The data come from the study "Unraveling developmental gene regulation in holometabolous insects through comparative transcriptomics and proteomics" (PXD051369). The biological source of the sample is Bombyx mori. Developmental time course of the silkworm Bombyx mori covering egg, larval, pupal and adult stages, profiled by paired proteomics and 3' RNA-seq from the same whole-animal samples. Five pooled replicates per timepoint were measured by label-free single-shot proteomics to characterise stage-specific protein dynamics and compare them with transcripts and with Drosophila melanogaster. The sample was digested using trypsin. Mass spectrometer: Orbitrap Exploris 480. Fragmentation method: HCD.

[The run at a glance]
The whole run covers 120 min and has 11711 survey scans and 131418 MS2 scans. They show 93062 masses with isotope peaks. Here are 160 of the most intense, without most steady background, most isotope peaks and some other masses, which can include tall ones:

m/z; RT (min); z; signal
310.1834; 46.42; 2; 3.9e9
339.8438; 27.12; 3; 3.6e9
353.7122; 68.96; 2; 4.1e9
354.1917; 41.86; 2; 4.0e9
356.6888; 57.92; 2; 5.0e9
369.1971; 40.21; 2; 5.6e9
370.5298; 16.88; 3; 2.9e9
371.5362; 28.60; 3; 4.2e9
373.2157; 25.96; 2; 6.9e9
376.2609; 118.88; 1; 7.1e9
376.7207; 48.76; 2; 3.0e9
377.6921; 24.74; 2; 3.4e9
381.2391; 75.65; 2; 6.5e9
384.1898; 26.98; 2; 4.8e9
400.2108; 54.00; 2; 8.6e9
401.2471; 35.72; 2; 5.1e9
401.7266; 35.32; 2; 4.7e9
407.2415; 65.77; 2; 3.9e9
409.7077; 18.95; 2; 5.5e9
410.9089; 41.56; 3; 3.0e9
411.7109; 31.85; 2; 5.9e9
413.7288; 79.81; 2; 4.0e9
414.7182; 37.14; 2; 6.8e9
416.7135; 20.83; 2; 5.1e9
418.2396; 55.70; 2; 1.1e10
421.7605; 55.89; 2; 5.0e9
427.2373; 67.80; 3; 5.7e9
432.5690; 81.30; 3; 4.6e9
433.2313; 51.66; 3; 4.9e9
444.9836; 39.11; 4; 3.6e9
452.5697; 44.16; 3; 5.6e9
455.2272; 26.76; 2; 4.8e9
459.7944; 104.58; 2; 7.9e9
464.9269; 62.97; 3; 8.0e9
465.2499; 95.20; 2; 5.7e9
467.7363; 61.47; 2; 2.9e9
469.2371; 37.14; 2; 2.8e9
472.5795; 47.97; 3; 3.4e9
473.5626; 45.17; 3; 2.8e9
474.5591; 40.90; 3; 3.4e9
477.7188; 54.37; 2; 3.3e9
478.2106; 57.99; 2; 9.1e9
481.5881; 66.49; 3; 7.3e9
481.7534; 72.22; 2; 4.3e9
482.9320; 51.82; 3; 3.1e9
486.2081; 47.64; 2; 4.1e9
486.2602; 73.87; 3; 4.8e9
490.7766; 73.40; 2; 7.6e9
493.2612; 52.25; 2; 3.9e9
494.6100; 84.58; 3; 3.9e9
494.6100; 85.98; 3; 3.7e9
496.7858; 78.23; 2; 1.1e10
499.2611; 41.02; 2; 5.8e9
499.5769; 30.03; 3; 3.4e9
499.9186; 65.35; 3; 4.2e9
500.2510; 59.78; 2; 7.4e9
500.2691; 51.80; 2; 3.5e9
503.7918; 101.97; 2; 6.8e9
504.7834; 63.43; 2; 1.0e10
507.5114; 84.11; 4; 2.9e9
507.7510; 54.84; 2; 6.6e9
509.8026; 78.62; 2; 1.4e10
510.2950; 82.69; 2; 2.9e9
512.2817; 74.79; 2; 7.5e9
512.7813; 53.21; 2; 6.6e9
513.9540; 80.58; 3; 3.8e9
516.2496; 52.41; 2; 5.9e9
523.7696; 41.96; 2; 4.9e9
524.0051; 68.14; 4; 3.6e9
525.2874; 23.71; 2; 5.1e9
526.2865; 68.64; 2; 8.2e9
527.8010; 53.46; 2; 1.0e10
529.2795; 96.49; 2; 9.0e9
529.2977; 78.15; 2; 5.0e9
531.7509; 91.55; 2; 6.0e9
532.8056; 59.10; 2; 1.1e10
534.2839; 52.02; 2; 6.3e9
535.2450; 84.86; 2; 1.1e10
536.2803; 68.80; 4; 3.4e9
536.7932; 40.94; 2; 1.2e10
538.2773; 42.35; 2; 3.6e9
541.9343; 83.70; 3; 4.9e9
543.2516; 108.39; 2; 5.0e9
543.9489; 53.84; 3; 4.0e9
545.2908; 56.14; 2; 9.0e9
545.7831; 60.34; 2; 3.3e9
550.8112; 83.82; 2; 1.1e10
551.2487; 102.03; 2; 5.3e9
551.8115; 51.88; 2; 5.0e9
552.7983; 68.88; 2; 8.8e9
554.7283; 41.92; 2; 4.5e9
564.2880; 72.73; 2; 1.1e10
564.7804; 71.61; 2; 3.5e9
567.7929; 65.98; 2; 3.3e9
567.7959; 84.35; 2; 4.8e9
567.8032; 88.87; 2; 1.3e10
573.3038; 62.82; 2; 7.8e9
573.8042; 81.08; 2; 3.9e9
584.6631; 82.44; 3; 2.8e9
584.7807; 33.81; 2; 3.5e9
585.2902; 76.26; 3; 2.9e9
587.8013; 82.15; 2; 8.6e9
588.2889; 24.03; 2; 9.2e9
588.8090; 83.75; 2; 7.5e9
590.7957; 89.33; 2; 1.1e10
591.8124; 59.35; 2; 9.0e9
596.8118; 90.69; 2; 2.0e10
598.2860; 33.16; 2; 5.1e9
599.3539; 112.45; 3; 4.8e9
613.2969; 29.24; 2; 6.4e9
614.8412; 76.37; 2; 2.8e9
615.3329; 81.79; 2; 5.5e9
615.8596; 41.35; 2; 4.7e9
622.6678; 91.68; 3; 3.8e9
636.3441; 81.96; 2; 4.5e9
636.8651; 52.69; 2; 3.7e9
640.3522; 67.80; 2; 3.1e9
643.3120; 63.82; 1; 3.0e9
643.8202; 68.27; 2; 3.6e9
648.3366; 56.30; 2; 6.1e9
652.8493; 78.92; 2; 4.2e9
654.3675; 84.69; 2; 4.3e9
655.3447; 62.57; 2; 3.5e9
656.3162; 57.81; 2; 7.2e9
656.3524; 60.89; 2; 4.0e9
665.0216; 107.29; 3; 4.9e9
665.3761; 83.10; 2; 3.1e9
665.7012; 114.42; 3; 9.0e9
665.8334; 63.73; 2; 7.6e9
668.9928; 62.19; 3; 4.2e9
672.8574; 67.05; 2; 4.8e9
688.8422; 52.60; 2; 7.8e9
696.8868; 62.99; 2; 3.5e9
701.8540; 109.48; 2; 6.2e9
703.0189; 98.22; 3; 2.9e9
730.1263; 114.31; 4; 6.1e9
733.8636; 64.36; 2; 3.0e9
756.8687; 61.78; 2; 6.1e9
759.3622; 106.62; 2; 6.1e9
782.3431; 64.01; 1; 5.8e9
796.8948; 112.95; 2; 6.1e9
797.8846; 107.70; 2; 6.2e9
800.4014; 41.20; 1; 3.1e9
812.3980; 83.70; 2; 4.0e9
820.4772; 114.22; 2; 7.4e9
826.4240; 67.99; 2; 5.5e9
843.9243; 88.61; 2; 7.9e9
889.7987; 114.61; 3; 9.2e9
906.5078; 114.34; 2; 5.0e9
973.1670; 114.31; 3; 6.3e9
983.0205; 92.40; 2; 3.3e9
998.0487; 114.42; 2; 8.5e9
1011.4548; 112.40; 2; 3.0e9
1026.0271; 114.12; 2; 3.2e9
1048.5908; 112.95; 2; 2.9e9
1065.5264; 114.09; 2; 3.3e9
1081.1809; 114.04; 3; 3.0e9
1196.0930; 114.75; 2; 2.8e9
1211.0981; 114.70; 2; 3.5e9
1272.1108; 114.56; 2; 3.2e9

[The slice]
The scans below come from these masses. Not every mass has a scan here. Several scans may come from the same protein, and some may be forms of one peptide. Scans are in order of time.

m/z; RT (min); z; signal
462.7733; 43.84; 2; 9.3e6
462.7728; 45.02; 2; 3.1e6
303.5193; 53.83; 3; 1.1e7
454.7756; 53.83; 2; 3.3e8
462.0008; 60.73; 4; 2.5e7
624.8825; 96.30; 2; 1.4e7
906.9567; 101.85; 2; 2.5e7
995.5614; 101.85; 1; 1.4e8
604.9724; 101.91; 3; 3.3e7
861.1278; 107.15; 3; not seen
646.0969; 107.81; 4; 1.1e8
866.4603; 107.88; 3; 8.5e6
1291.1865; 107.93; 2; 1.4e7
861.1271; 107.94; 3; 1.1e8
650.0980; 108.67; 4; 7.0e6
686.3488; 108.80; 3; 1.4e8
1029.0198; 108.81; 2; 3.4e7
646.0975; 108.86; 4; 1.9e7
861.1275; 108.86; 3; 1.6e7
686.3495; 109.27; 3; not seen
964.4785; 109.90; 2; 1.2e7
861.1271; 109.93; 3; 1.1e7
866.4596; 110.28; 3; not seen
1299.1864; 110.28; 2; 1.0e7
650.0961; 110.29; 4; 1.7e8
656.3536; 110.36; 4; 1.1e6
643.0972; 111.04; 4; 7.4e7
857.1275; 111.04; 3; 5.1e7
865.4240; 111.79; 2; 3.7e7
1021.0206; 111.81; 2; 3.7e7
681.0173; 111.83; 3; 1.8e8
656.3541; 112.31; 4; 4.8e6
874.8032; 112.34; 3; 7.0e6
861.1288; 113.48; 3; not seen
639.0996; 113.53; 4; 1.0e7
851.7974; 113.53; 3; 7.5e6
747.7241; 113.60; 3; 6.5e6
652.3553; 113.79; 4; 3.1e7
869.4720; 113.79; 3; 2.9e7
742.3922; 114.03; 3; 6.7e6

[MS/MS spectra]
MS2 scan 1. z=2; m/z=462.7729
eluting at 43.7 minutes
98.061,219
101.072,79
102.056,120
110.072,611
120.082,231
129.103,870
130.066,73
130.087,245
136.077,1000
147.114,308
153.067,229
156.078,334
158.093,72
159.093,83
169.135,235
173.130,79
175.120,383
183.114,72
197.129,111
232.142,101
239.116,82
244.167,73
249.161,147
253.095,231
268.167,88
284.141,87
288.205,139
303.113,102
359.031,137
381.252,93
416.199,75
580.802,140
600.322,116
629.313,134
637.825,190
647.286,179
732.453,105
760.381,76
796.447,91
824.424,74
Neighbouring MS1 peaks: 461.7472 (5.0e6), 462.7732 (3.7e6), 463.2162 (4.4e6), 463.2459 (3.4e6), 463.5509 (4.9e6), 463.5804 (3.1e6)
Explained peaks:
  156.078 y1+
  303.113 y2+
  416.199 y3+
  600.322 y5+
  796.447 y7+
  239.116 y2-CH4SO+
  110.072 Imm-H
Matches:
1) KPVALLM[+15.9949]H (confidence 0.90)

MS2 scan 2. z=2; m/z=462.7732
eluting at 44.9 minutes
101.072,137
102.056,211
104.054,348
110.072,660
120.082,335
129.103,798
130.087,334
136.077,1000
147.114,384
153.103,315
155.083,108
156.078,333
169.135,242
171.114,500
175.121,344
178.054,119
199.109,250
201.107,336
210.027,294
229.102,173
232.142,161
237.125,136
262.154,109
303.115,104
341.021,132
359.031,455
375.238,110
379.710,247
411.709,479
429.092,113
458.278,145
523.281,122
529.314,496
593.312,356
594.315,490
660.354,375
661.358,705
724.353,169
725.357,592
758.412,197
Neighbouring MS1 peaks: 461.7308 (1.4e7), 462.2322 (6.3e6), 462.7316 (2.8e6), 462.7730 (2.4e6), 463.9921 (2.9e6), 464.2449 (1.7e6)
Explained peaks: nothing assigned
Matches: unidentified

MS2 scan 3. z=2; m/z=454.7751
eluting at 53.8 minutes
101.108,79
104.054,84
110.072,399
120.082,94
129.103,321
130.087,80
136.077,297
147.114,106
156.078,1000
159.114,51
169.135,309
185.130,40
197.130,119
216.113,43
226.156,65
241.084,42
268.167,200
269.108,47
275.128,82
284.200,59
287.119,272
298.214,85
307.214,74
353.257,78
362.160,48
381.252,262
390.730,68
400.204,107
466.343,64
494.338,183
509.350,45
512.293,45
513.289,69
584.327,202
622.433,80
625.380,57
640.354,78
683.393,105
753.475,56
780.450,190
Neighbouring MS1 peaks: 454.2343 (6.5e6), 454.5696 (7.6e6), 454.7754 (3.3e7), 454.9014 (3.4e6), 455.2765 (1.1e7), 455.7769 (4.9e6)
Against scan 1, this peptide measures about 16.00 Da lighter. Recurring here: that scan's y1+. Moved by the same mass: scan 1's y2+ to 287.119, y3+ to 400.204, y5+ to 584.327, y7+ to 780.450.
Explained peaks:
  156.078 y1+
  287.119 y2+
  400.204 y3+
  513.289 y4+
  584.327 y5+
  683.393 y6+
  780.450 y7+
  390.730 y7++
  226.156 b2+
  509.350 b5+
  622.433 b6+
  753.475 b7+
  269.108 y2-H2O+
  307.214 b3-H2O+
  101.108 a1+
  169.135 PV-CO internal
  185.130 AL internal
  197.130 PV internal
  268.167 PVA internal
  284.200 VAL internal
  298.214 ALL internal
  381.252 PVAL internal
  494.338 PVALL internal
  625.380 PVALLM internal
  104.054 Imm-M
  110.072 Imm-H
Matches:
1) KPVALLMH (confidence 0.99)

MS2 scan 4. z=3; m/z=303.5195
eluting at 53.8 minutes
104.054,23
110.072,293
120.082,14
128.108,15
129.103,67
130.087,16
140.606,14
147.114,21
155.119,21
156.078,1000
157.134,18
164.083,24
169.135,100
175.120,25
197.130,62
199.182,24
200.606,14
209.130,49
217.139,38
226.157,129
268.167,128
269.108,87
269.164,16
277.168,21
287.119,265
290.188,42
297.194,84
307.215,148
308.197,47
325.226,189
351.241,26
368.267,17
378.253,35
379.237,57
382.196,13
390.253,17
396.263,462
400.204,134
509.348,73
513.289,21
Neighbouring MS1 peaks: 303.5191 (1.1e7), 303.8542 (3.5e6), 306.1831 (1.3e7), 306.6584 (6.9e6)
The same neutral mass as scan 3, at another charge and at about the same time. The peaks in common include scan 3's b2+, b5+, y1+, y2+, y3+ and y4+.
Explained peaks:
  156.078 y1+
  287.119 y2+
  400.204 y3+
  200.606 y3++
  513.289 y4+
  226.157 b2+
  325.226 b3+
  396.263 b4+
  509.348 b5+
  269.108 y2-H2O+
  382.196 y3-H2O+
  209.130 b2-NH3+
  307.215 b3-H2O+
  308.197 b3-NH3+
  378.253 b4-H2O+
  379.237 b4-NH3+
  368.267 a4+
  169.135 PV-CO internal
  197.130 PV internal
  268.167 PVA internal
  104.054 Imm-M
  110.072 Imm-H
Matches:
1) KPVALLMH (confidence 0.99)

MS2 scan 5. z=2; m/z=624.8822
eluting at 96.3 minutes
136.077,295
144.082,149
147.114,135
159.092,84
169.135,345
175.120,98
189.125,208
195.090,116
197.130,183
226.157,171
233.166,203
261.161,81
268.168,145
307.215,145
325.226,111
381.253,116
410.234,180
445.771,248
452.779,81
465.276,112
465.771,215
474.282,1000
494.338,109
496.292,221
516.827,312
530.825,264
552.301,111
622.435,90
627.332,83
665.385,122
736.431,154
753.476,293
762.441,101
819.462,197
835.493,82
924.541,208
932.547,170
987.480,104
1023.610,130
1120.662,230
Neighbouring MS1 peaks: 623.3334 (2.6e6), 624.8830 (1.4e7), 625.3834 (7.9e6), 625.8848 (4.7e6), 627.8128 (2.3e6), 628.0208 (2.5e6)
Compared with scan 4, this peptide measures about 340.21 Da heavier. Recurring here: that scan's b2+ and b3+. Shifted by that mass: that scan's y1+ to 496.292 (y5+ here), y2+ to 627.332 (y6+ here).
Explained peaks:
  189.125 y2+
  496.292 y5+
  627.332 y6+
  924.541 y9+
  1023.610 y10+
  1120.662 y11+
  226.157 b2+
  325.226 b3+
  622.435 b6+
  753.476 b7+
  445.771 b8++
  474.282 b9++
  530.825 b10++
  307.215 b3-H2O+
  465.276 b9-H2O++
  465.771 b9-NH3++
  169.135 PV-CO internal
  195.090 HG internal
  197.130 PV internal
  268.168 PVA internal
  381.253 PVAL internal
  494.338 PVALL internal
Matches:
1) KPVALLMHGLLG (confidence 0.99)

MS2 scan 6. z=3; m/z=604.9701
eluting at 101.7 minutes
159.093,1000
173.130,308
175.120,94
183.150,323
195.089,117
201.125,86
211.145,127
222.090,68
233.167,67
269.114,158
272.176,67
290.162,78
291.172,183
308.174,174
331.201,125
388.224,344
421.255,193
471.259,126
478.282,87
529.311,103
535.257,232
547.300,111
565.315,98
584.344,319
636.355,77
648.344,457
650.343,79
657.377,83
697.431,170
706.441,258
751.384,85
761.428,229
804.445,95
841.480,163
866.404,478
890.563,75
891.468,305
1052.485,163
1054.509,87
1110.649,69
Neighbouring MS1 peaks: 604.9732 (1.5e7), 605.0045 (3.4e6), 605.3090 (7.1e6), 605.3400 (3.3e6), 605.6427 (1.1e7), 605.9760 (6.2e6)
Explained peaks:
  331.201 y3+
  388.224 y4+
  535.257 y5+
  648.344 y6+
  761.428 y7+
  195.089 b2+
  308.174 b3+
  421.255 b4+
  478.282 b5+
  565.315 b6+
  636.355 b7+
  751.384 b8+
  866.404 b9+
  1052.485 b10+
  471.259 y5-CH4SO+
  584.344 y6-CH4SO+
  697.431 y7-CH4SO+
  290.162 b3-H2O+
  547.300 b6-H2O+
  159.093 Imm-W
Matches:
1) HGLLGSADDWLLM[+15.9949]GPSK (confidence 0.99)

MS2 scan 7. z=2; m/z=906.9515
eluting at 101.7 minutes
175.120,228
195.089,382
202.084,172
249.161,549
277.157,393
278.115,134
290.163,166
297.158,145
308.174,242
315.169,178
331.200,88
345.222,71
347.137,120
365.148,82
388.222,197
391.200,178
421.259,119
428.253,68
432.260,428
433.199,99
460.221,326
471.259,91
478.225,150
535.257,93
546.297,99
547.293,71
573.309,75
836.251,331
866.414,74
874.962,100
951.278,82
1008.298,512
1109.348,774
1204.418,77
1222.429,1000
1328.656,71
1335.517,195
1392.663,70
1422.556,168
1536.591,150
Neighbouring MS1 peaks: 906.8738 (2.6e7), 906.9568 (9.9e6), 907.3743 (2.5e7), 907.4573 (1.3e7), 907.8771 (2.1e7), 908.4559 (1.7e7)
The same neutral mass as scan 6, in a different charge state and at about the same time. Recurring here: that scan's b2+, b3+, b4+, b9+, y3+, y4+ and y5+.
Explained peaks:
  331.200 y3+
  388.222 y4+
  535.257 y5+
  1392.663 y13+
  195.089 b2+
  308.174 b3+
  421.259 b4+
  866.414 b9+
  471.259 y5-CH4SO+
  1328.656 y13-CH4SO+
  290.163 b3-H2O+
  874.962 p-CH4SO++
Matches:
1) HGLLGSADDWLLM[+15.9949]GPSK (confidence 0.90)

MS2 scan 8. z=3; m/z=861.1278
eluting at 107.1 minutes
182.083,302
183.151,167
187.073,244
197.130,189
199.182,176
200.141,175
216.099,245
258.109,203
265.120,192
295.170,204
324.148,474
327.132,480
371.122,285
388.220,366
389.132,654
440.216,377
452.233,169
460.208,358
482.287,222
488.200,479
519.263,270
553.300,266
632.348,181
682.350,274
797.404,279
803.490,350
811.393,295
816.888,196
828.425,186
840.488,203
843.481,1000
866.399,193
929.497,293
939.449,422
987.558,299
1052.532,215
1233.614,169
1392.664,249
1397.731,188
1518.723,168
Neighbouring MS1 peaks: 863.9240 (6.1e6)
Explained peaks:
  388.220 y4+
  519.263 y5+
  632.348 y6+
  1392.664 y13+
  929.497 y8-H2O+
Matches:
1) KPVALLM[+15.9949]HGLLGSADDW[+15.9949]LLMGPSK (confidence 0.25)

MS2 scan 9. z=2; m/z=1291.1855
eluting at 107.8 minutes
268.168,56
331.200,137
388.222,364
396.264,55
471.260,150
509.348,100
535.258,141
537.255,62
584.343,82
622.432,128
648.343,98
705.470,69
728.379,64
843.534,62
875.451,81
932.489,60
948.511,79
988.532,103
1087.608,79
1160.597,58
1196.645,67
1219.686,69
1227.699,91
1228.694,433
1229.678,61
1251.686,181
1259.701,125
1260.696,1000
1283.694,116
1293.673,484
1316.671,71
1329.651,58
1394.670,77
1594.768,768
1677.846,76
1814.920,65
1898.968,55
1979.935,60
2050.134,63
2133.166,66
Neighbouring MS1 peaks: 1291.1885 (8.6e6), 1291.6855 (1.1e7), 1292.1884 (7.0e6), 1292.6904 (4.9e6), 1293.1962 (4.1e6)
Against scan 6, this peptide measures about 768.47 Da heavier. The peaks in common include scan 6's y3+, y4+, y5+ and y6+.
Explained peaks:
  331.200 y3+
  388.222 y4+
  535.258 y5+
  648.343 y6+
  396.264 b4+
  509.348 b5+
  622.432 b6+
  471.260 y5-CH4SO+
  584.343 y6-CH4SO+
  705.470 b7-CH4SO+
Matches:
1) KPVALLM[+15.9949]HGLLGSADDWLLM[+15.9949]GPSK (confidence 0.90)

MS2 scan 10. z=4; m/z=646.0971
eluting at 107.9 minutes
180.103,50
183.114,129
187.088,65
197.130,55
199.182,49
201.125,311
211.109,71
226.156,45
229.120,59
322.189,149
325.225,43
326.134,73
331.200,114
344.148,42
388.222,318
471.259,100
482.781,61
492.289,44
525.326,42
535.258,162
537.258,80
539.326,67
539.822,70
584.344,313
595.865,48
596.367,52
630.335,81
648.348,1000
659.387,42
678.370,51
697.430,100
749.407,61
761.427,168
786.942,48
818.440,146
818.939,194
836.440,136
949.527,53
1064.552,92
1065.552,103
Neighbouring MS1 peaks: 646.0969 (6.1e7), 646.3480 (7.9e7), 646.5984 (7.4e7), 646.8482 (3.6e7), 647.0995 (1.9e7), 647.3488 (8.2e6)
Same neutral mass as scan 9, in a different charge state and at about the same time. The peaks in common include scan 9's y3+, y4+, y5+ and y6+.
Explained peaks:
  331.200 y3+
  388.222 y4+
  535.258 y5+
  648.348 y6+
  761.427 y7+
  226.156 b2+
  325.225 b3+
  471.259 y5-CH4SO+
  584.344 y6-CH4SO+
  630.335 y6-H2O+
  697.430 y7-CH4SO+
  197.130 PV internal
Matches:
1) KPVALLM[+15.9949]HGLLGSADDWLLM[+15.9949]GPSK (confidence 0.90)

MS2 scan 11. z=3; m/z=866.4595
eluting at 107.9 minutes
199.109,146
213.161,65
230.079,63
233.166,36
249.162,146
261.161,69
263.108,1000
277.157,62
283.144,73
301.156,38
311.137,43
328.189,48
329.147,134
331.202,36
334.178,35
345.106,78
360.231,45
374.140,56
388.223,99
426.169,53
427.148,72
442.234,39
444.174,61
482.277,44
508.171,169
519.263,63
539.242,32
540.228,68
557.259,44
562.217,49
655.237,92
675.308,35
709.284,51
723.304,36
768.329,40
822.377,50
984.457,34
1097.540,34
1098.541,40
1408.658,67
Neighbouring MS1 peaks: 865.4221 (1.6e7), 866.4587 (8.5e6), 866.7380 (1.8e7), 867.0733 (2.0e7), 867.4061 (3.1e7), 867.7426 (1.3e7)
Explained peaks:
  331.202 y3+
  388.223 y4+
  519.263 y5+
  1408.658 y13+
  482.277 b9++
Matches:
1) KPVALLM[+15.9949]HGLLGSADDW[+31.9898]LLMGPSK (confidence 0.30)

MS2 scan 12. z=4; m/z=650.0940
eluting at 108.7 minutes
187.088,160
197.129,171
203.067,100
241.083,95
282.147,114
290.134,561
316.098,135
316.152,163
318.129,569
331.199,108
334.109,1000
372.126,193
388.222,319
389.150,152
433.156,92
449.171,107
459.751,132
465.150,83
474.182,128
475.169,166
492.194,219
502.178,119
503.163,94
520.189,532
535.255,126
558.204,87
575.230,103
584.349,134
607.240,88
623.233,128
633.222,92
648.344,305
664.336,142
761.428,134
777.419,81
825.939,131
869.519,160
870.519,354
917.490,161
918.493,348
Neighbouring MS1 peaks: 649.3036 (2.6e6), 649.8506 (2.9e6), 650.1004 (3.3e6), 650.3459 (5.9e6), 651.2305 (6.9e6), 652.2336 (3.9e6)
Explained peaks:
  331.199 y3+
  388.222 y4+
  535.255 y5+
  648.344 y6+
  761.428 y7+
  825.939 b16++
Matches:
1) KPVALLM[+31.9898]HGLLGSADDWLLM[+15.9949]GPSK (confidence 0.25)
2) KPVALLMHGLLGSADDW[+31.9898]LLM[+15.9949]GPSK (confidence 0.05)
The fragments leave the site open.

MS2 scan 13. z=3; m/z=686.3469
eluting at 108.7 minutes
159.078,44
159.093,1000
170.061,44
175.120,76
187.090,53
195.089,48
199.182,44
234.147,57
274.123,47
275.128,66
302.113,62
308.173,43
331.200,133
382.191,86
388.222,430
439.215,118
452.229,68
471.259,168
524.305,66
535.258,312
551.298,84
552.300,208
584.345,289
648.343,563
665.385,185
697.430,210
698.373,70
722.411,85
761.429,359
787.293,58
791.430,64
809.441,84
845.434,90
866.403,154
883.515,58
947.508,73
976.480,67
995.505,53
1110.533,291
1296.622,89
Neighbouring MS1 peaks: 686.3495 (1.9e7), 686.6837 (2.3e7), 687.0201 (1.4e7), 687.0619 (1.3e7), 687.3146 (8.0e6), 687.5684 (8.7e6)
Compared with scan 6, this peptide measures about 244.13 Da heavier. Recurring here: scan 6's y3+, y4+, y5+, y6+ and y7+. Moved by the same mass: scan 6's b2+ to 439.215 (b4+ here), b3+ to 552.300 (b5+ here), b4+ to 665.385 (b6+ here), b5+ to 722.411 (b7+ here), b6+ to 809.441 (b8+ here).
Explained peaks:
  234.147 y2+
  331.200 y3+
  388.222 y4+
  535.258 y5+
  648.343 y6+
  761.429 y7+
  947.508 y8+
  382.191 b3+
  439.215 b4+
  552.300 b5+
  665.385 b6+
  722.411 b7+
  809.441 b8+
  995.505 b10+
  1110.533 b11+
  1296.622 b12+
  471.259 y5-CH4SO+
  584.345 y6-CH4SO+
  697.430 y7-CH4SO+
  883.515 y8-CH4SO+
  791.430 b8-H2O+
  524.305 a5+
  159.078 SA internal
  195.089 HG internal
  308.173 HGL internal
  159.093 Imm-W
Matches:
1) LMHGLLGSADDWLLM[+15.9949]GPSK (confidence 0.99)

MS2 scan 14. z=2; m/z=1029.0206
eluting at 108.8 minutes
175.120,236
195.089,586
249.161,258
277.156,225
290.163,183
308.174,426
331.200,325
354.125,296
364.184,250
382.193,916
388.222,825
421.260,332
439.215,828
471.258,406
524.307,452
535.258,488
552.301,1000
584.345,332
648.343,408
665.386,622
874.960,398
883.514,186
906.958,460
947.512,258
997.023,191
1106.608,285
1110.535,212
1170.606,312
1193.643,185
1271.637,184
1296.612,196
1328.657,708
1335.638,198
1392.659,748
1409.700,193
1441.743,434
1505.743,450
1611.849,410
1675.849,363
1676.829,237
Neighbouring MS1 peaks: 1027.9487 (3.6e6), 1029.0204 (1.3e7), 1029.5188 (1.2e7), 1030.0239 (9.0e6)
Same neutral mass as scan 13, at another charge and at about the same time. Recurring here: that scan's b6+, b11+, b12+, y3+, y4+, y5+, y6+ and y8+.
Explained peaks:
  331.200 y3+
  388.222 y4+
  535.258 y5+
  648.343 y6+
  947.512 y8+
  1335.638 y12+
  1392.659 y13+
  1505.743 y14+
  1675.849 y16+
  906.958 y17++
  382.193 b3+
  439.215 b4+
  552.301 b5+
  665.386 b6+
  1110.535 b11+
  1296.612 b12+
  1409.700 b13+
  471.258 y5-CH4SO+
  584.345 y6-CH4SO+
  883.514 y8-CH4SO+
  1271.637 y12-CH4SO+
  1328.657 y13-CH4SO+
  1441.743 y14-CH4SO+
  1611.849 y16-CH4SO+
  874.960 y17-CH4SO++
  364.184 b3-H2O+
  524.307 a5+
  997.023 p-CH4SO++
  195.089 HG internal
  308.174 HGL internal
  421.260 HGLL internal
Matches:
1) LMHGLLGSADDWLLM[+15.9949]GPSK (confidence 0.99)

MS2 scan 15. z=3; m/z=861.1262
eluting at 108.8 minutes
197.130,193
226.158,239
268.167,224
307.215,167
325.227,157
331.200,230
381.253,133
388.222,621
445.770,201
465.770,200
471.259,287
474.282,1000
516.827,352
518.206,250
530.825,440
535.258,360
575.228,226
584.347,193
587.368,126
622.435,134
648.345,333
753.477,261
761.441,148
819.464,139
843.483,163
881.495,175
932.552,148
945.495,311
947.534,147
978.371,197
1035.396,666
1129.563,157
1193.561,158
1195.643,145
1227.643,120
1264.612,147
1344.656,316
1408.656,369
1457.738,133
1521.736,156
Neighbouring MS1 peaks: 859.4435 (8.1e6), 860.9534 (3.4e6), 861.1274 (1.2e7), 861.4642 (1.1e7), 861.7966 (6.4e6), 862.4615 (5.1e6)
The same neutral mass as scan 9, at another charge. A modification may sit on another residue here, which would move the fragments between the two sites. Shared peaks include that scan's b6+, y3+, y4+, y5+ and y6+.
Explained peaks:
  331.200 y3+
  388.222 y4+
  535.258 y5+
  648.345 y6+
  1193.561 y10+
  1408.656 y13+
  1521.736 y14+
  226.158 b2+
  325.227 b3+
  622.435 b6+
  753.477 b7+
  445.770 b8++
  474.282 b9++
  530.825 b10++
  587.368 b11++
  471.259 y5-CH4SO+
  584.347 y6-CH4SO+
  945.495 y8-H2O+
  1129.563 y10-CH4SO+
  1344.656 y13-CH4SO+
  1457.738 y14-CH4SO+
  307.215 b3-H2O+
  465.770 b9-NH3++
  197.130 PV internal
  268.167 PVA internal
  381.253 PVAL internal
Matches:
1) KPVALLMHGLLGSADDW[+15.9949]LLM[+15.9949]GPSK (confidence 0.99)

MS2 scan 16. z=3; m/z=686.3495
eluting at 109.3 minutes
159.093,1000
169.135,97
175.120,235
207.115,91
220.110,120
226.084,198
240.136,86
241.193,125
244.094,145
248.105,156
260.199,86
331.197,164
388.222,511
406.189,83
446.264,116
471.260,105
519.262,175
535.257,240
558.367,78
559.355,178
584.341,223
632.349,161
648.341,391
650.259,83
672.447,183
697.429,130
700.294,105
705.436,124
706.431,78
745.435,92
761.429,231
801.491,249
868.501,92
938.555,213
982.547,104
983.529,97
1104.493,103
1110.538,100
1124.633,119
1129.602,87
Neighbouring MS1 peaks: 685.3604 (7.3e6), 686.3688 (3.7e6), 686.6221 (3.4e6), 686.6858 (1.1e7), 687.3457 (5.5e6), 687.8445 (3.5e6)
Same neutral mass as scan 14, in a different charge state. Shared peaks include that scan's b11+, y3+, y4+, y5+ and y6+.
Explained peaks:
  331.197 y3+
  388.222 y4+
  535.257 y5+
  648.341 y6+
  761.429 y7+
  220.110 b4++
  1110.538 b11+
  471.260 y5-CH4SO+
  584.341 y6-CH4SO+
  697.429 y7-CH4SO+
  159.093 Imm-W
Matches:
1) LMHGLLGSADDWLLM[+15.9949]GPSK (confidence 0.75)
2) LMHGLLGSADDW[+15.9949]LLMGPSK (confidence 0.10)
The fragments leave the site open.

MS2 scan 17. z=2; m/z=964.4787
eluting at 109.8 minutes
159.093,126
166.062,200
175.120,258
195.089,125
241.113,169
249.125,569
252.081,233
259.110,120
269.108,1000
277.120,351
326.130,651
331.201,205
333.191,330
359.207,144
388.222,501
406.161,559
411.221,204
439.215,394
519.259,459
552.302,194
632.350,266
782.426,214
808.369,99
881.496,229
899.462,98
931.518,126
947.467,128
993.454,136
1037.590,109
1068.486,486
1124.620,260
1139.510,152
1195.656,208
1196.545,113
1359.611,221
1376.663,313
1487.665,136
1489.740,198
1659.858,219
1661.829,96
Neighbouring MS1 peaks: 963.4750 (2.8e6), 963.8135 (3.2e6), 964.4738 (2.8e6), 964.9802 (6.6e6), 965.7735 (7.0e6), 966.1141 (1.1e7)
Compared with scan 13, the neutral mass is about 129.08 Da lighter. Shared peaks include that scan's y3+ and y4+. Moved by the same mass: that scan's y6+ to 519.259 (y5+ here), y7+ to 632.350 (y6+ here).
Explained peaks:
  331.201 y3+
  388.222 y4+
  519.259 y5+
  632.350 y6+
  931.518 y8+
  1376.663 y13+
  1489.740 y14+
  1659.858 y16+
  269.108 b2+
  326.130 b3+
  439.215 b4+
  552.302 b5+
  241.113 a2+
  411.221 a4+
  195.089 HG internal
  159.093 Imm-W
Matches:
1) MHGLLGSADDWLLMGPSK (confidence 0.99)

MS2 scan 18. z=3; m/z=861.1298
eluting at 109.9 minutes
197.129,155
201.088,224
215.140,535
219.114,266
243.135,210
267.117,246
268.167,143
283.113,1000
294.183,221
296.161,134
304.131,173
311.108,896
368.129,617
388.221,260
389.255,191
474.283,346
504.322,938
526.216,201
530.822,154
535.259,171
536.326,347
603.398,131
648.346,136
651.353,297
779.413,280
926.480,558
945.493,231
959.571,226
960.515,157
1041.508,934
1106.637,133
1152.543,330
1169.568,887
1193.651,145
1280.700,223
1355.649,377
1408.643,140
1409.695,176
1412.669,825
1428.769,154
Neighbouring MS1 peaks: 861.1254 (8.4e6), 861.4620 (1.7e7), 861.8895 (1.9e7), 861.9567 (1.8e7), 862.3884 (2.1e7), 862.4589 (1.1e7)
Explained peaks:
  388.221 y4+
  535.259 y5+
  648.346 y6+
  1408.643 y13+
  474.283 b9++
  530.822 b10++
  945.493 y8-H2O+
Matches:
1) KPVALLMHGLLGSADDW[+15.9949]LLM[+15.9949]GPSK (confidence 0.35)

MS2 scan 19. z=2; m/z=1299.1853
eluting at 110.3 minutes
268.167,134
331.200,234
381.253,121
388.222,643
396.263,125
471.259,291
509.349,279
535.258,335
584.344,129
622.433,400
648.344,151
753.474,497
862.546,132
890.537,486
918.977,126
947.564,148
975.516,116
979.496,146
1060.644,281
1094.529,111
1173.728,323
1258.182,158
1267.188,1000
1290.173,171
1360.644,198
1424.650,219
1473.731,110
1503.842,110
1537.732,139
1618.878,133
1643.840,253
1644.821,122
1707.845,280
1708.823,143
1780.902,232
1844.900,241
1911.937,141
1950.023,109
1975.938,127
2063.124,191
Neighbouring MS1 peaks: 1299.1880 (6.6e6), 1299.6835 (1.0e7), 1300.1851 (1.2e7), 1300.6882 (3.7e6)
Against scan 10, this peptide measures about 16.00 Da heavier. Shared peaks include scan 10's y3+, y4+, y5+ and y6+.
Explained peaks:
  331.200 y3+
  388.222 y4+
  535.258 y5+
  648.344 y6+
  979.496 y8+
  1094.529 y9+
  1424.650 y13+
  1537.732 y14+
  1707.845 y16+
  1844.900 y17+
  1975.938 y18+
  396.263 b4+
  509.349 b5+
  622.433 b6+
  753.474 b7+
  890.537 b8+
  947.564 b9+
  1060.644 b10+
  1173.728 b11+
  1503.842 b15+
  1618.878 b16+
  918.977 b17++
  1950.023 b18+
  975.516 b18++
  2063.124 b19+
  471.259 y5-CH4SO+
  584.344 y6-CH4SO+
  1360.644 y13-CH4SO+
  1473.731 y14-CH4SO+
  1643.840 y16-CH4SO+
  1780.902 y17-CH4SO+
  1911.937 y18-CH4SO+
  862.546 a8+
  1267.188 p-CH4SO++
  1290.173 p-H2O++
  268.167 PVA internal
  381.253 PVAL internal
Matches:
1) KPVALLMHGLLGSADDW[+31.9898]LLM[+15.9949]GPSK (confidence 0.90)

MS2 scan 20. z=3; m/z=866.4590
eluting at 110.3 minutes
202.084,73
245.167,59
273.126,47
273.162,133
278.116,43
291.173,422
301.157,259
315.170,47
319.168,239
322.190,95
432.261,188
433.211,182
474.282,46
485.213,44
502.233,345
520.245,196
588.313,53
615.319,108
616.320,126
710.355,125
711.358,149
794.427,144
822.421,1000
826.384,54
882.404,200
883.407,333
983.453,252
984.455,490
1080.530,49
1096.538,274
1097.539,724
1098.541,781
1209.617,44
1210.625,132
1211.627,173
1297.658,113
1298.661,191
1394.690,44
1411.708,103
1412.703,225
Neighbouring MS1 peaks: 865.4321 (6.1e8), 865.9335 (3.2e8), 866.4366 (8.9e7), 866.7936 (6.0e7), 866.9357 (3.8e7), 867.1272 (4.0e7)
Explained peaks: nothing assigned
Matches: none found

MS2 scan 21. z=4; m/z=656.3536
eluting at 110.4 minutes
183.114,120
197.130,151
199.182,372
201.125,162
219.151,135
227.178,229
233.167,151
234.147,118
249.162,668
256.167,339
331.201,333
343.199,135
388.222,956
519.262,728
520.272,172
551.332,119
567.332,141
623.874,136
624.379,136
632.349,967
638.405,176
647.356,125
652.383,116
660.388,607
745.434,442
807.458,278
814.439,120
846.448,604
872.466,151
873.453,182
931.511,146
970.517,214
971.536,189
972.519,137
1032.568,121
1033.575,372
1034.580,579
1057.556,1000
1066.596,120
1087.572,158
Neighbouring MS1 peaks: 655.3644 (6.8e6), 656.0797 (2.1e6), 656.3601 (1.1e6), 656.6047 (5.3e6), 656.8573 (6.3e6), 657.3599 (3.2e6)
Explained peaks:
  234.147 y2+
  331.201 y3+
  388.222 y4+
  519.262 y5+
  632.349 y6+
  745.434 y7+
  931.511 y8+
  567.332 b10++
  623.874 b11++
  652.383 b12++
  846.448 b16++
  183.114 b3-NH3++
  624.379 b11++ isotope
Matches:
1) K[+57.0215]PVALLM[+15.9949]HGLLGSADDWLLMGPSK (confidence 0.20)
2) KPVALLM[+15.9949]H[+57.0215]GLLGSADDWLLMGPSK (confidence 0.15)
The fragments leave the site open.

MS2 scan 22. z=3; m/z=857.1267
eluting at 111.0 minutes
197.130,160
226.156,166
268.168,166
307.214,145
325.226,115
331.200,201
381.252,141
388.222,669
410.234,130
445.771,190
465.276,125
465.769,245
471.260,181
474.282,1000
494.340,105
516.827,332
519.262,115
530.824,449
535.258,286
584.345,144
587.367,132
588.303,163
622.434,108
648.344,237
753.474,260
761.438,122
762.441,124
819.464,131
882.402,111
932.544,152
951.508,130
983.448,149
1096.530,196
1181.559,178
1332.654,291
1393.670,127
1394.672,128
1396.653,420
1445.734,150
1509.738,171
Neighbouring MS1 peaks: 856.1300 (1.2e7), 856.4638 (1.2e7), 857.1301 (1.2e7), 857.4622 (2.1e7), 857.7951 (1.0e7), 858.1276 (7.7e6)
Relative to scan 9, the neutral mass is about 12.00 Da lighter. Recurring here: that scan's b6+, y3+, y4+, y5+ and y6+.
Explained peaks:
  331.200 y3+
  388.222 y4+
  535.258 y5+
  648.344 y6+
  951.508 y8+
  1181.559 y10+
  1396.653 y13+
  1509.738 y14+
  226.156 b2+
  325.226 b3+
  622.434 b6+
  753.474 b7+
  445.771 b8++
  474.282 b9++
  530.824 b10++
  587.367 b11++
  471.260 y5-CH4SO+
  584.345 y6-CH4SO+
  1332.654 y13-CH4SO+
  1445.734 y14-CH4SO+
  307.214 b3-H2O+
  465.276 b9-H2O++
  465.769 b9-NH3++
  197.130 PV internal
  268.168 PVA internal
  381.252 PVAL internal
  494.340 PVALL internal
Matches:
1) KPVALLMHGLLGSADDW[+3.9949]LLM[+15.9949]GPSK (confidence 0.90)

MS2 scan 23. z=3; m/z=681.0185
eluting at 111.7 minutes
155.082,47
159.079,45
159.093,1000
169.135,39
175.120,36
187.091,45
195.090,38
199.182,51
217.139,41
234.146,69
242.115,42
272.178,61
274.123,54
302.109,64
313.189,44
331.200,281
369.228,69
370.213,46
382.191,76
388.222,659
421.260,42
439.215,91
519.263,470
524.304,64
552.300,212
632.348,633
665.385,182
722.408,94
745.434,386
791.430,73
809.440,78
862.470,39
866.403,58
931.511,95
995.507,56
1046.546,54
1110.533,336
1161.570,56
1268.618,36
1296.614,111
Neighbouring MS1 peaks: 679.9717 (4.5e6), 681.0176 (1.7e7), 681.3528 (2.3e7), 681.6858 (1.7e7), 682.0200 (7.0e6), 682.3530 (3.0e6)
Relative to scan 13, the neutral mass is about 15.99 Da lighter. Recurring here: scan 13's b7+, b8+, b10+, b11+, b12+, y2+, y3+ and y4+. Shifted by that mass: that scan's y5+ to 519.263, y6+ to 632.348, y7+ to 745.434, y8+ to 931.511.
Explained peaks:
  234.146 y2+
  331.200 y3+
  388.222 y4+
  519.263 y5+
  632.348 y6+
  745.434 y7+
  931.511 y8+
  1046.546 y9+
  1161.570 y10+
  382.191 b3+
  439.215 b4+
  552.300 b5+
  665.385 b6+
  722.408 b7+
  809.440 b8+
  995.507 b10+
  1110.533 b11+
  1296.614 b12+
  313.189 y3-H2O+
  370.213 y4-H2O+
  791.430 b8-H2O+
  862.470 b9-H2O+
  217.139 a2+
  524.304 a5+
  1268.618 a12+
  155.082 GP internal
  159.079 SA internal
  195.090 HG internal
  242.115 GPS internal
  421.260 HGLL internal
  159.093 Imm-W
Matches:
1) LMHGLLGSADDWLLMGPSK (confidence 0.99)

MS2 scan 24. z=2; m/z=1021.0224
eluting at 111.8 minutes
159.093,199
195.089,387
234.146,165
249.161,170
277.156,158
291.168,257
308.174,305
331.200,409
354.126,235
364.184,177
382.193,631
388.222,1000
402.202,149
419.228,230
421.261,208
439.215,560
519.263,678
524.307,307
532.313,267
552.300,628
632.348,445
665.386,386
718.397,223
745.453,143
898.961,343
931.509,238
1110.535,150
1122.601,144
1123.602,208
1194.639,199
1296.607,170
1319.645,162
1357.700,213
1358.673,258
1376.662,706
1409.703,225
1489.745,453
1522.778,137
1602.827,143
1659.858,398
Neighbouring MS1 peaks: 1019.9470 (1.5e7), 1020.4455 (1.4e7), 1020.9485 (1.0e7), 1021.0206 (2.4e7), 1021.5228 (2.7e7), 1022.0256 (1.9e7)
The same neutral mass as scan 23, in a different charge state and at about the same time. The peaks in common include that scan's b11+, b12+, y2+, y3+, y4+, y5+, y6+ and y8+.
Explained peaks:
  234.146 y2+
  331.200 y3+
  388.222 y4+
  519.263 y5+
  632.348 y6+
  931.509 y8+
  1319.645 y12+
  1376.662 y13+
  1489.745 y14+
  1602.827 y15+
  1659.858 y16+
  898.961 y17++
  382.193 b3+
  439.215 b4+
  552.300 b5+
  665.386 b6+
  1110.535 b11+
  1296.607 b12+
  1409.703 b13+
  1522.778 b14+
  364.184 b3-H2O+
  524.307 a5+
  195.089 HG internal
  308.174 HGL internal
  421.261 HGLL internal
  159.093 Imm-W
Matches:
1) LMHGLLGSADDWLLMGPSK (confidence 0.99)

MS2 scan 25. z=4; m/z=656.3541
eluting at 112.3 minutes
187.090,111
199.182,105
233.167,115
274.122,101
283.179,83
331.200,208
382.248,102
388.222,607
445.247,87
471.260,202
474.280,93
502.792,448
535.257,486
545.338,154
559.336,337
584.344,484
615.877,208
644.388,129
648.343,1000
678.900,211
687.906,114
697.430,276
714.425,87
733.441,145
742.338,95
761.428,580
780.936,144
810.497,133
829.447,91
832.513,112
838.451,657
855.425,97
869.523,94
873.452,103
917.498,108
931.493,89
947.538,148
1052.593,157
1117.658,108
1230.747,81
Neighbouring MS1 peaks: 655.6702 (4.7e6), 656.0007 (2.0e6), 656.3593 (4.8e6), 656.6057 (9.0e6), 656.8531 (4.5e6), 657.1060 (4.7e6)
Relative to scan 10, this peptide measures about 41.03 Da heavier. The peaks in common include that scan's y3+, y4+, y5+, y6+ and y7+.
Explained peaks:
  331.200 y3+
  388.222 y4+
  535.257 y5+
  648.343 y6+
  761.428 y7+
  283.179 b2+
  382.248 b3+
  810.497 b7+
  474.280 b8++
  502.792 b9++
  1117.658 b10+
  559.336 b10++
  1230.747 b11+
  615.877 b11++
  644.388 b12++
  687.906 b13++
  780.936 b15++
  838.451 b16++
  931.493 b17++
  471.260 y5-CH4SO+
  584.344 y6-CH4SO+
  697.430 y7-CH4SO+
  678.900 b13-H2O++
  714.425 b14-H2O++
  829.447 b16-H2O++
Matches:
1) K[+57.0215]PVALLMHGLLGSADDWLLM[+15.9949]GPSK (confidence 0.70)

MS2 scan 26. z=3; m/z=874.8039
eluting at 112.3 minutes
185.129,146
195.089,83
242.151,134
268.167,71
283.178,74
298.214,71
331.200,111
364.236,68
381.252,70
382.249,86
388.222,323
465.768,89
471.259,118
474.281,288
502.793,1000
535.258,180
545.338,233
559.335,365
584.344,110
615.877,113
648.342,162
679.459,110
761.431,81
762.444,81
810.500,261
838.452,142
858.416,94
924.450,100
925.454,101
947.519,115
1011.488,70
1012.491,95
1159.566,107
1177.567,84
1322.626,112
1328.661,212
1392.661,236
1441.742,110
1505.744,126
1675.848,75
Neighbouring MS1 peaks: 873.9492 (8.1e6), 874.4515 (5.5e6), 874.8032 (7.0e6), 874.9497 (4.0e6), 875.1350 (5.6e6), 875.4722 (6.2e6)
Explained peaks:
  331.200 y3+
  388.222 y4+
  535.258 y5+
  648.342 y6+
  761.431 y7+
  947.519 y8+
  1177.567 y10+
  1392.661 y13+
  1505.744 y14+
  1675.848 y16+
  283.178 b2+
  382.249 b3+
  679.459 b6+
  810.500 b7+
  474.281 b8++
  502.793 b9++
  559.335 b10++
  615.877 b11++
  838.452 b16++
  471.259 y5-CH4SO+
  584.344 y6-CH4SO+
  1328.661 y13-CH4SO+
  1441.742 y14-CH4SO+
  364.236 b3-H2O+
  465.768 b8-NH3++
  185.129 AL internal
  195.089 HG internal
  268.167 PVA internal
  298.214 ALL internal
  381.252 PVAL internal
Matches:
1) [+57.0215]-KPVALLMHGLLGSADDWLLM[+15.9949]GPSK (confidence 0.45)
2) K[+57.0215]PVALLMHGLLGSADDWLLM[+15.9949]GPSK (confidence 0.30)
The fragments leave the site open.

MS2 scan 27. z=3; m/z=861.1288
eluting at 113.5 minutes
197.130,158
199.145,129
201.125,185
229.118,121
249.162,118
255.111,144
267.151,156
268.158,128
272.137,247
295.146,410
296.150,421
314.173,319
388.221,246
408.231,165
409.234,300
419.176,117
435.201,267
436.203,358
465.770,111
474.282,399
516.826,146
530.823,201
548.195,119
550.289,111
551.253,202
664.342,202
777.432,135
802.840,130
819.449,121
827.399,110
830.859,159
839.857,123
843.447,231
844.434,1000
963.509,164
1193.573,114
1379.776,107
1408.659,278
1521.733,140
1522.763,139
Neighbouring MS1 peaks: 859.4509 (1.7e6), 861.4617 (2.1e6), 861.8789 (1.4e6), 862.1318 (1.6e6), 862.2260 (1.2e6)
Explained peaks:
  388.221 y4+
  551.253 y5+
  664.342 y6+
  777.432 y7+
  963.509 y8+
  1193.573 y10+
  1408.659 y13+
  1521.733 y14+
  474.282 b9++
  530.823 b10++
  314.173 y3-NH3+
  465.770 b9-NH3++
Matches:
1) KPVALLMHGLLGSADDWLLM[+31.9898]GPSK (confidence 0.40)

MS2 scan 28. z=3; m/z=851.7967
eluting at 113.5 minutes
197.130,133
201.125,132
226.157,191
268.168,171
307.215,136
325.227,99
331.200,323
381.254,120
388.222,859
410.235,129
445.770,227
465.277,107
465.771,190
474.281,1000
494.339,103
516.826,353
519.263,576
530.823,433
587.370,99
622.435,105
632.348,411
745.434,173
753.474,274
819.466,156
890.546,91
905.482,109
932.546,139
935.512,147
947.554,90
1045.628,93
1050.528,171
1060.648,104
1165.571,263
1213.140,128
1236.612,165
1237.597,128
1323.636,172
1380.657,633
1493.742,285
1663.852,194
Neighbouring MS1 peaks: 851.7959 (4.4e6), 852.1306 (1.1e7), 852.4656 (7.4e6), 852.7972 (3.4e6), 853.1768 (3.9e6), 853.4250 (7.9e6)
Compared with scan 22, this peptide measures about 15.99 Da lighter. Recurring here: scan 22's b6+, b7+, b8++, b9++, b10++, b11++, y3+ and y4+. Moved by the same mass: that scan's y5+ to 519.263, y6+ to 632.348, y8+ to 935.512, y10+ to 1165.571, y13+ to 1380.657.
Explained peaks:
  331.200 y3+
  388.222 y4+
  519.263 y5+
  632.348 y6+
  745.434 y7+
  935.512 y8+
  1050.528 y9+
  1165.571 y10+
  1236.612 y11+
  1323.636 y12+
  1380.657 y13+
  1493.742 y14+
  1663.852 y16+
  1213.140 y23++
  226.157 b2+
  325.227 b3+
  622.435 b6+
  753.474 b7+
  890.546 b8+
  445.770 b8++
  947.554 b9+
  474.281 b9++
  1060.648 b10+
  530.823 b10++
  587.370 b11++
  307.215 b3-H2O+
  465.277 b9-H2O++
  465.771 b9-NH3++
  197.130 PV internal
  268.168 PVA internal
  381.254 PVAL internal
  494.339 PVALL internal
Matches:
1) KPVALLMHGLLGSADDW[+3.9949]LLMGPSK (confidence 0.90)

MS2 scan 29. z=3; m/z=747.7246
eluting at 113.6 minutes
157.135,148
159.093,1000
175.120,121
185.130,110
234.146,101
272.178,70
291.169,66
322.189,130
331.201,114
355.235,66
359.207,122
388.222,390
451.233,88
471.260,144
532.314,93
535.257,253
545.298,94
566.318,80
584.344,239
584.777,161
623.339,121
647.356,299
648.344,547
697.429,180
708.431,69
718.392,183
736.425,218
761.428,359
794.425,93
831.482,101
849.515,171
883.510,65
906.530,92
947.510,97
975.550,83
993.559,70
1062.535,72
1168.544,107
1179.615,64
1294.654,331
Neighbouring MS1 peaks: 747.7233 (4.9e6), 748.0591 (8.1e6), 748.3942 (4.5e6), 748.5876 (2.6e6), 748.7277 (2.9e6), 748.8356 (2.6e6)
Compared with scan 14, this peptide measures about 184.13 Da heavier. Shared peaks include that scan's y3+, y4+, y5+, y6+ and y8+. Shifted by that mass: scan 14's b3+ to 566.318 (b5+ here), b4+ to 623.339 (b6+ here), b5+ to 736.425 (b7+ here), b6+ to 849.515 (b8+ here), b11+ to 1294.654 (b13+ here).
Explained peaks:
  234.146 y2+
  331.201 y3+
  388.222 y4+
  535.257 y5+
  648.344 y6+
  761.428 y7+
  947.510 y8+
  1062.535 y9+
  185.130 b2+
  566.318 b5+
  623.339 b6+
  736.425 b7+
  849.515 b8+
  906.530 b9+
  993.559 b10+
  1179.615 b12+
  1294.654 b13+
  471.260 y5-CH4SO+
  584.344 y6-CH4SO+
  697.429 y7-CH4SO+
  883.510 y8-CH4SO+
  975.550 b10-H2O+
  157.135 a2+
  708.431 a7+
  159.093 Imm-W
Matches:
1) ALLMHGLLGSADDWLLM[+15.9949]GPSK (confidence 0.99)

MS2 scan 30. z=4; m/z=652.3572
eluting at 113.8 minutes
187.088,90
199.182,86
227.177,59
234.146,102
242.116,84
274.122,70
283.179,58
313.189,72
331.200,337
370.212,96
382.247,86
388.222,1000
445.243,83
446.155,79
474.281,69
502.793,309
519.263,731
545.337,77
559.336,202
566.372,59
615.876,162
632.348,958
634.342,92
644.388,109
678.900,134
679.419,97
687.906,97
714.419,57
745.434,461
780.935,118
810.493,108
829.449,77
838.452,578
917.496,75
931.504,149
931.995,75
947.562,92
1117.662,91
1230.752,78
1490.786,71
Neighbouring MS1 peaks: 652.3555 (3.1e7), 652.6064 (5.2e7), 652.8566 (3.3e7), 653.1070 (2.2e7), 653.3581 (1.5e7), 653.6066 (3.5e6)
Compared with scan 28, this peptide measures about 53.03 Da heavier. Recurring here: that scan's y3+, y4+, y5+, y6+ and y7+.
Explained peaks:
  234.146 y2+
  331.200 y3+
  388.222 y4+
  519.263 y5+
  632.348 y6+
  745.434 y7+
  931.504 y8+
  283.179 b2+
  382.247 b3+
  566.372 b5+
  810.493 b7+
  947.562 b8+
  474.281 b8++
  502.793 b9++
  1117.662 b10+
  559.336 b10++
  1230.752 b11+
  615.876 b11++
  644.388 b12++
  687.906 b13++
  780.935 b15++
  838.452 b16++
  313.189 y3-H2O+
  370.212 y4-H2O+
  678.900 b13-H2O++
  714.419 b14-H2O++
  829.449 b16-H2O++
  199.182 LL-CO internal
  227.177 LL internal
  242.116 GPS internal
Matches:
1) K[+57.0215]PVALLMHGLLGSADDWLLMGPSK (confidence 0.70)
2) [+57.0215]-KPVALLMHGLLGSADDWLLMGPSK (confidence 0.05)
The fragments leave the site open.

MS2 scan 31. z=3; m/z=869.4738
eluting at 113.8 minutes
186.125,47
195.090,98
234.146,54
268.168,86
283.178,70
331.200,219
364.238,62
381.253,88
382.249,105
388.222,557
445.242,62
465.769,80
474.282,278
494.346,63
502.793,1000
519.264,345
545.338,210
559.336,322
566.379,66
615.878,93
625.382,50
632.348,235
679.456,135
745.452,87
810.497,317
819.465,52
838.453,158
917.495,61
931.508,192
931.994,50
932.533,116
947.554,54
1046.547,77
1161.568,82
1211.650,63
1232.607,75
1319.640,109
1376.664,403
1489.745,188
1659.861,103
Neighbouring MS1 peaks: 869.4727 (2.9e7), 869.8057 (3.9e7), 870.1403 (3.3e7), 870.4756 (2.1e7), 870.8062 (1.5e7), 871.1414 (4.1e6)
Against scan 28, the neutral mass is about 53.03 Da heavier. Recurring here: scan 28's y3+, y4+, y5+ and y6+. Moved by the same mass: scan 28's y12+ to 1376.664 (y13+ here).
Explained peaks:
  234.146 y2+
  331.200 y3+
  388.222 y4+
  519.264 y5+
  632.348 y6+
  931.508 y8+
  1046.547 y9+
  1161.568 y10+
  1232.607 y11+
  1319.640 y12+
  1376.664 y13+
  1489.745 y14+
  1659.861 y16+
  186.125 b1+
  283.178 b2+
  382.249 b3+
  679.456 b6+
  810.497 b7+
  947.554 b8+
  474.282 b8++
  502.793 b9++
  559.336 b10++
  615.878 b11++
  838.453 b16++
  364.238 b3-H2O+
  465.769 b8-NH3++
  195.090 HG internal
  268.168 PVA internal
  381.253 PVAL internal
  625.382 PVALLM internal
Matches:
1) [+57.0215]-KPVALLMHGLLGSADDWLLMGPSK (confidence 0.70)
2) K[+57.0215]PVALLMHGLLGSADDWLLMGPSK (confidence 0.20)
The fragments leave the site open.

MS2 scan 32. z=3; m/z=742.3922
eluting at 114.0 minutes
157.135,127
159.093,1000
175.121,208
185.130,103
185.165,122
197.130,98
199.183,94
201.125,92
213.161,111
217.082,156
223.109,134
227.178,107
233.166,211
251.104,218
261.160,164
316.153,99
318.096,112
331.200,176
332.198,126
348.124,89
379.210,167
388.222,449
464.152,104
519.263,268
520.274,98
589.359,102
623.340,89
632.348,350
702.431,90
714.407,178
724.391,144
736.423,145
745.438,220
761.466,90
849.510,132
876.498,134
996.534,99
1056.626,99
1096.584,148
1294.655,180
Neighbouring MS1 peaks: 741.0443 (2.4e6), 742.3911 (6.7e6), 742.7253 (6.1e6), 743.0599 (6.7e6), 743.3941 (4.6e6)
Compared with scan 29, the neutral mass is about 16.00 Da lighter. The peaks in common include that scan's b2+, b6+, b7+, b8+, b13+, y3+ and y4+. Moved by the same mass: that scan's y5+ to 519.263, y6+ to 632.348, y7+ to 745.438.
Explained peaks:
  331.200 y3+
  388.222 y4+
  519.263 y5+
  632.348 y6+
  745.438 y7+
  185.130 b2+
  623.340 b6+
  736.423 b7+
  849.510 b8+
  1294.655 b13+
  157.135 a2+
  199.183 LL-CO internal
  227.178 LL internal
  159.093 Imm-W
Matches:
1) ALLMHGLLGSADDWLLMGPSK (confidence 0.99)

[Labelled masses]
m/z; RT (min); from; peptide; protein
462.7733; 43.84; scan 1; KPVALLM[+15.9949]H; Egg-specific protein (Q17219)
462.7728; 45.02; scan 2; unknown; -
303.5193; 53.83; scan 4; KPVALLMH; Egg-specific protein (Q17219)
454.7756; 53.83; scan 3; KPVALLMH; Egg-specific protein (Q17219)
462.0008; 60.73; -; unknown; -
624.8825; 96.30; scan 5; KPVALLMHGLLG; Egg-specific protein (Q17219)
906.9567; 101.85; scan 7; HGLLGSADDWLLM[+15.9949]GPSK; Egg-specific protein (Q17219)
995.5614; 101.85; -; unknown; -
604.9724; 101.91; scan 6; HGLLGSADDWLLM[+15.9949]GPSK; Egg-specific protein (Q17219)
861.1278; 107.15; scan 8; KPVALLM[+15.9949]HGLLGSADDW[+15.9949]LLMGPSK (only a guess); Egg-specific protein (Q17219), if the peptide is right
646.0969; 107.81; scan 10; KPVALLM[+15.9949]HGLLGSADDWLLM[+15.9949]GPSK; Egg-specific protein (Q17219)
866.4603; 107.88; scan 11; KPVALLM[+15.9949]HGLLGSADDW[+31.9898]LLMGPSK (only a guess); Egg-specific protein (Q17219), if the peptide is right
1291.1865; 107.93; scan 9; KPVALLM[+15.9949]HGLLGSADDWLLM[+15.9949]GPSK; Egg-specific protein (Q17219)
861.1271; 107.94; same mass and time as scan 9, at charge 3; KPVALLM[+15.9949]HGLLGSADDWLLM[+15.9949]GPSK; Egg-specific protein (Q17219)
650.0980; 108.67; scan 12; KPVALLM[+31.9898]HGLLGSADDWLLM[+15.9949]GPSK (only a guess); Egg-specific protein (Q17219), if the peptide is right
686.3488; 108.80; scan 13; LMHGLLGSADDWLLM[+15.9949]GPSK; Egg-specific protein (Q17219)
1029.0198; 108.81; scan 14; LMHGLLGSADDWLLM[+15.9949]GPSK; Egg-specific protein (Q17219)
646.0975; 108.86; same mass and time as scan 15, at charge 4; KPVALLMHGLLGSADDW[+15.9949]LLM[+15.9949]GPSK; Egg-specific protein (Q17219)
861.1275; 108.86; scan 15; KPVALLMHGLLGSADDW[+15.9949]LLM[+15.9949]GPSK; Egg-specific protein (Q17219)
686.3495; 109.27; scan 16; LMHGLLGSADDWLLM[+15.9949]GPSK (site uncertain); Egg-specific protein (Q17219)
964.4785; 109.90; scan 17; MHGLLGSADDWLLMGPSK; Egg-specific protein (Q17219)
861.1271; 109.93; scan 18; KPVALLMHGLLGSADDW[+15.9949]LLM[+15.9949]GPSK (only a guess); Egg-specific protein (Q17219), if the peptide is right
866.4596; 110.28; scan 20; unknown; -
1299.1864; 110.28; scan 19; KPVALLMHGLLGSADDW[+31.9898]LLM[+15.9949]GPSK; Egg-specific protein (Q17219)
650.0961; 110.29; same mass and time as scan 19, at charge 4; KPVALLMHGLLGSADDW[+31.9898]LLM[+15.9949]GPSK; Egg-specific protein (Q17219)
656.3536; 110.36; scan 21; K[+57.0215]PVALLM[+15.9949]HGLLGSADDWLLMGPSK (only a guess); Egg-specific protein (Q17219), if the peptide is right
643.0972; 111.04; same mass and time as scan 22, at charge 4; KPVALLMHGLLGSADDW[+3.9949]LLM[+15.9949]GPSK; Egg-specific protein (Q17219)
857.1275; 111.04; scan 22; KPVALLMHGLLGSADDW[+3.9949]LLM[+15.9949]GPSK; Egg-specific protein (Q17219)
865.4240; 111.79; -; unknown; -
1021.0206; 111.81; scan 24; LMHGLLGSADDWLLMGPSK; Egg-specific protein (Q17219)
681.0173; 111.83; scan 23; LMHGLLGSADDWLLMGPSK; Egg-specific protein (Q17219)
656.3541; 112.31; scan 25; K[+57.0215]PVALLMHGLLGSADDWLLM[+15.9949]GPSK (uncertain); Egg-specific protein (Q17219), if the peptide is right
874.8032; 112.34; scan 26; [+57.0215]-KPVALLMHGLLGSADDWLLM[+15.9949]GPSK (only a guess); Egg-specific protein (Q17219), if the peptide is right
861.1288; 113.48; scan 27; KPVALLMHGLLGSADDWLLM[+31.9898]GPSK (only a guess); Egg-specific protein (Q17219), if the peptide is right
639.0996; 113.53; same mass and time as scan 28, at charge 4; KPVALLMHGLLGSADDW[+3.9949]LLMGPSK; Egg-specific protein (Q17219)
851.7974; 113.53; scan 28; KPVALLMHGLLGSADDW[+3.9949]LLMGPSK; Egg-specific protein (Q17219)
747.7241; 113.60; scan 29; ALLMHGLLGSADDWLLM[+15.9949]GPSK; Egg-specific protein (Q17219)
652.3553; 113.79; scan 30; K[+57.0215]PVALLMHGLLGSADDWLLMGPSK (uncertain); Egg-specific protein (Q17219), if the peptide is right
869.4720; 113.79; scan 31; [+57.0215]-KPVALLMHGLLGSADDWLLMGPSK (site uncertain); Egg-specific protein (Q17219)
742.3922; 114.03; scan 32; ALLMHGLLGSADDWLLMGPSK; Egg-specific protein (Q17219)

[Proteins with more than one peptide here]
- Scans 1, 3, 4, 5, 6, 7, 9, 10, 13, 14, 15, 16, 17, 19, 22, 23, 24, 28, 29, 31 and 32: 7 peptides of Egg-specific protein (693022, Q17219). These scans cover residues 233-256 of its 559 residues. Scans 8, 11, 12, 18, 21, 25, 26, 27 and 30 may belong here too.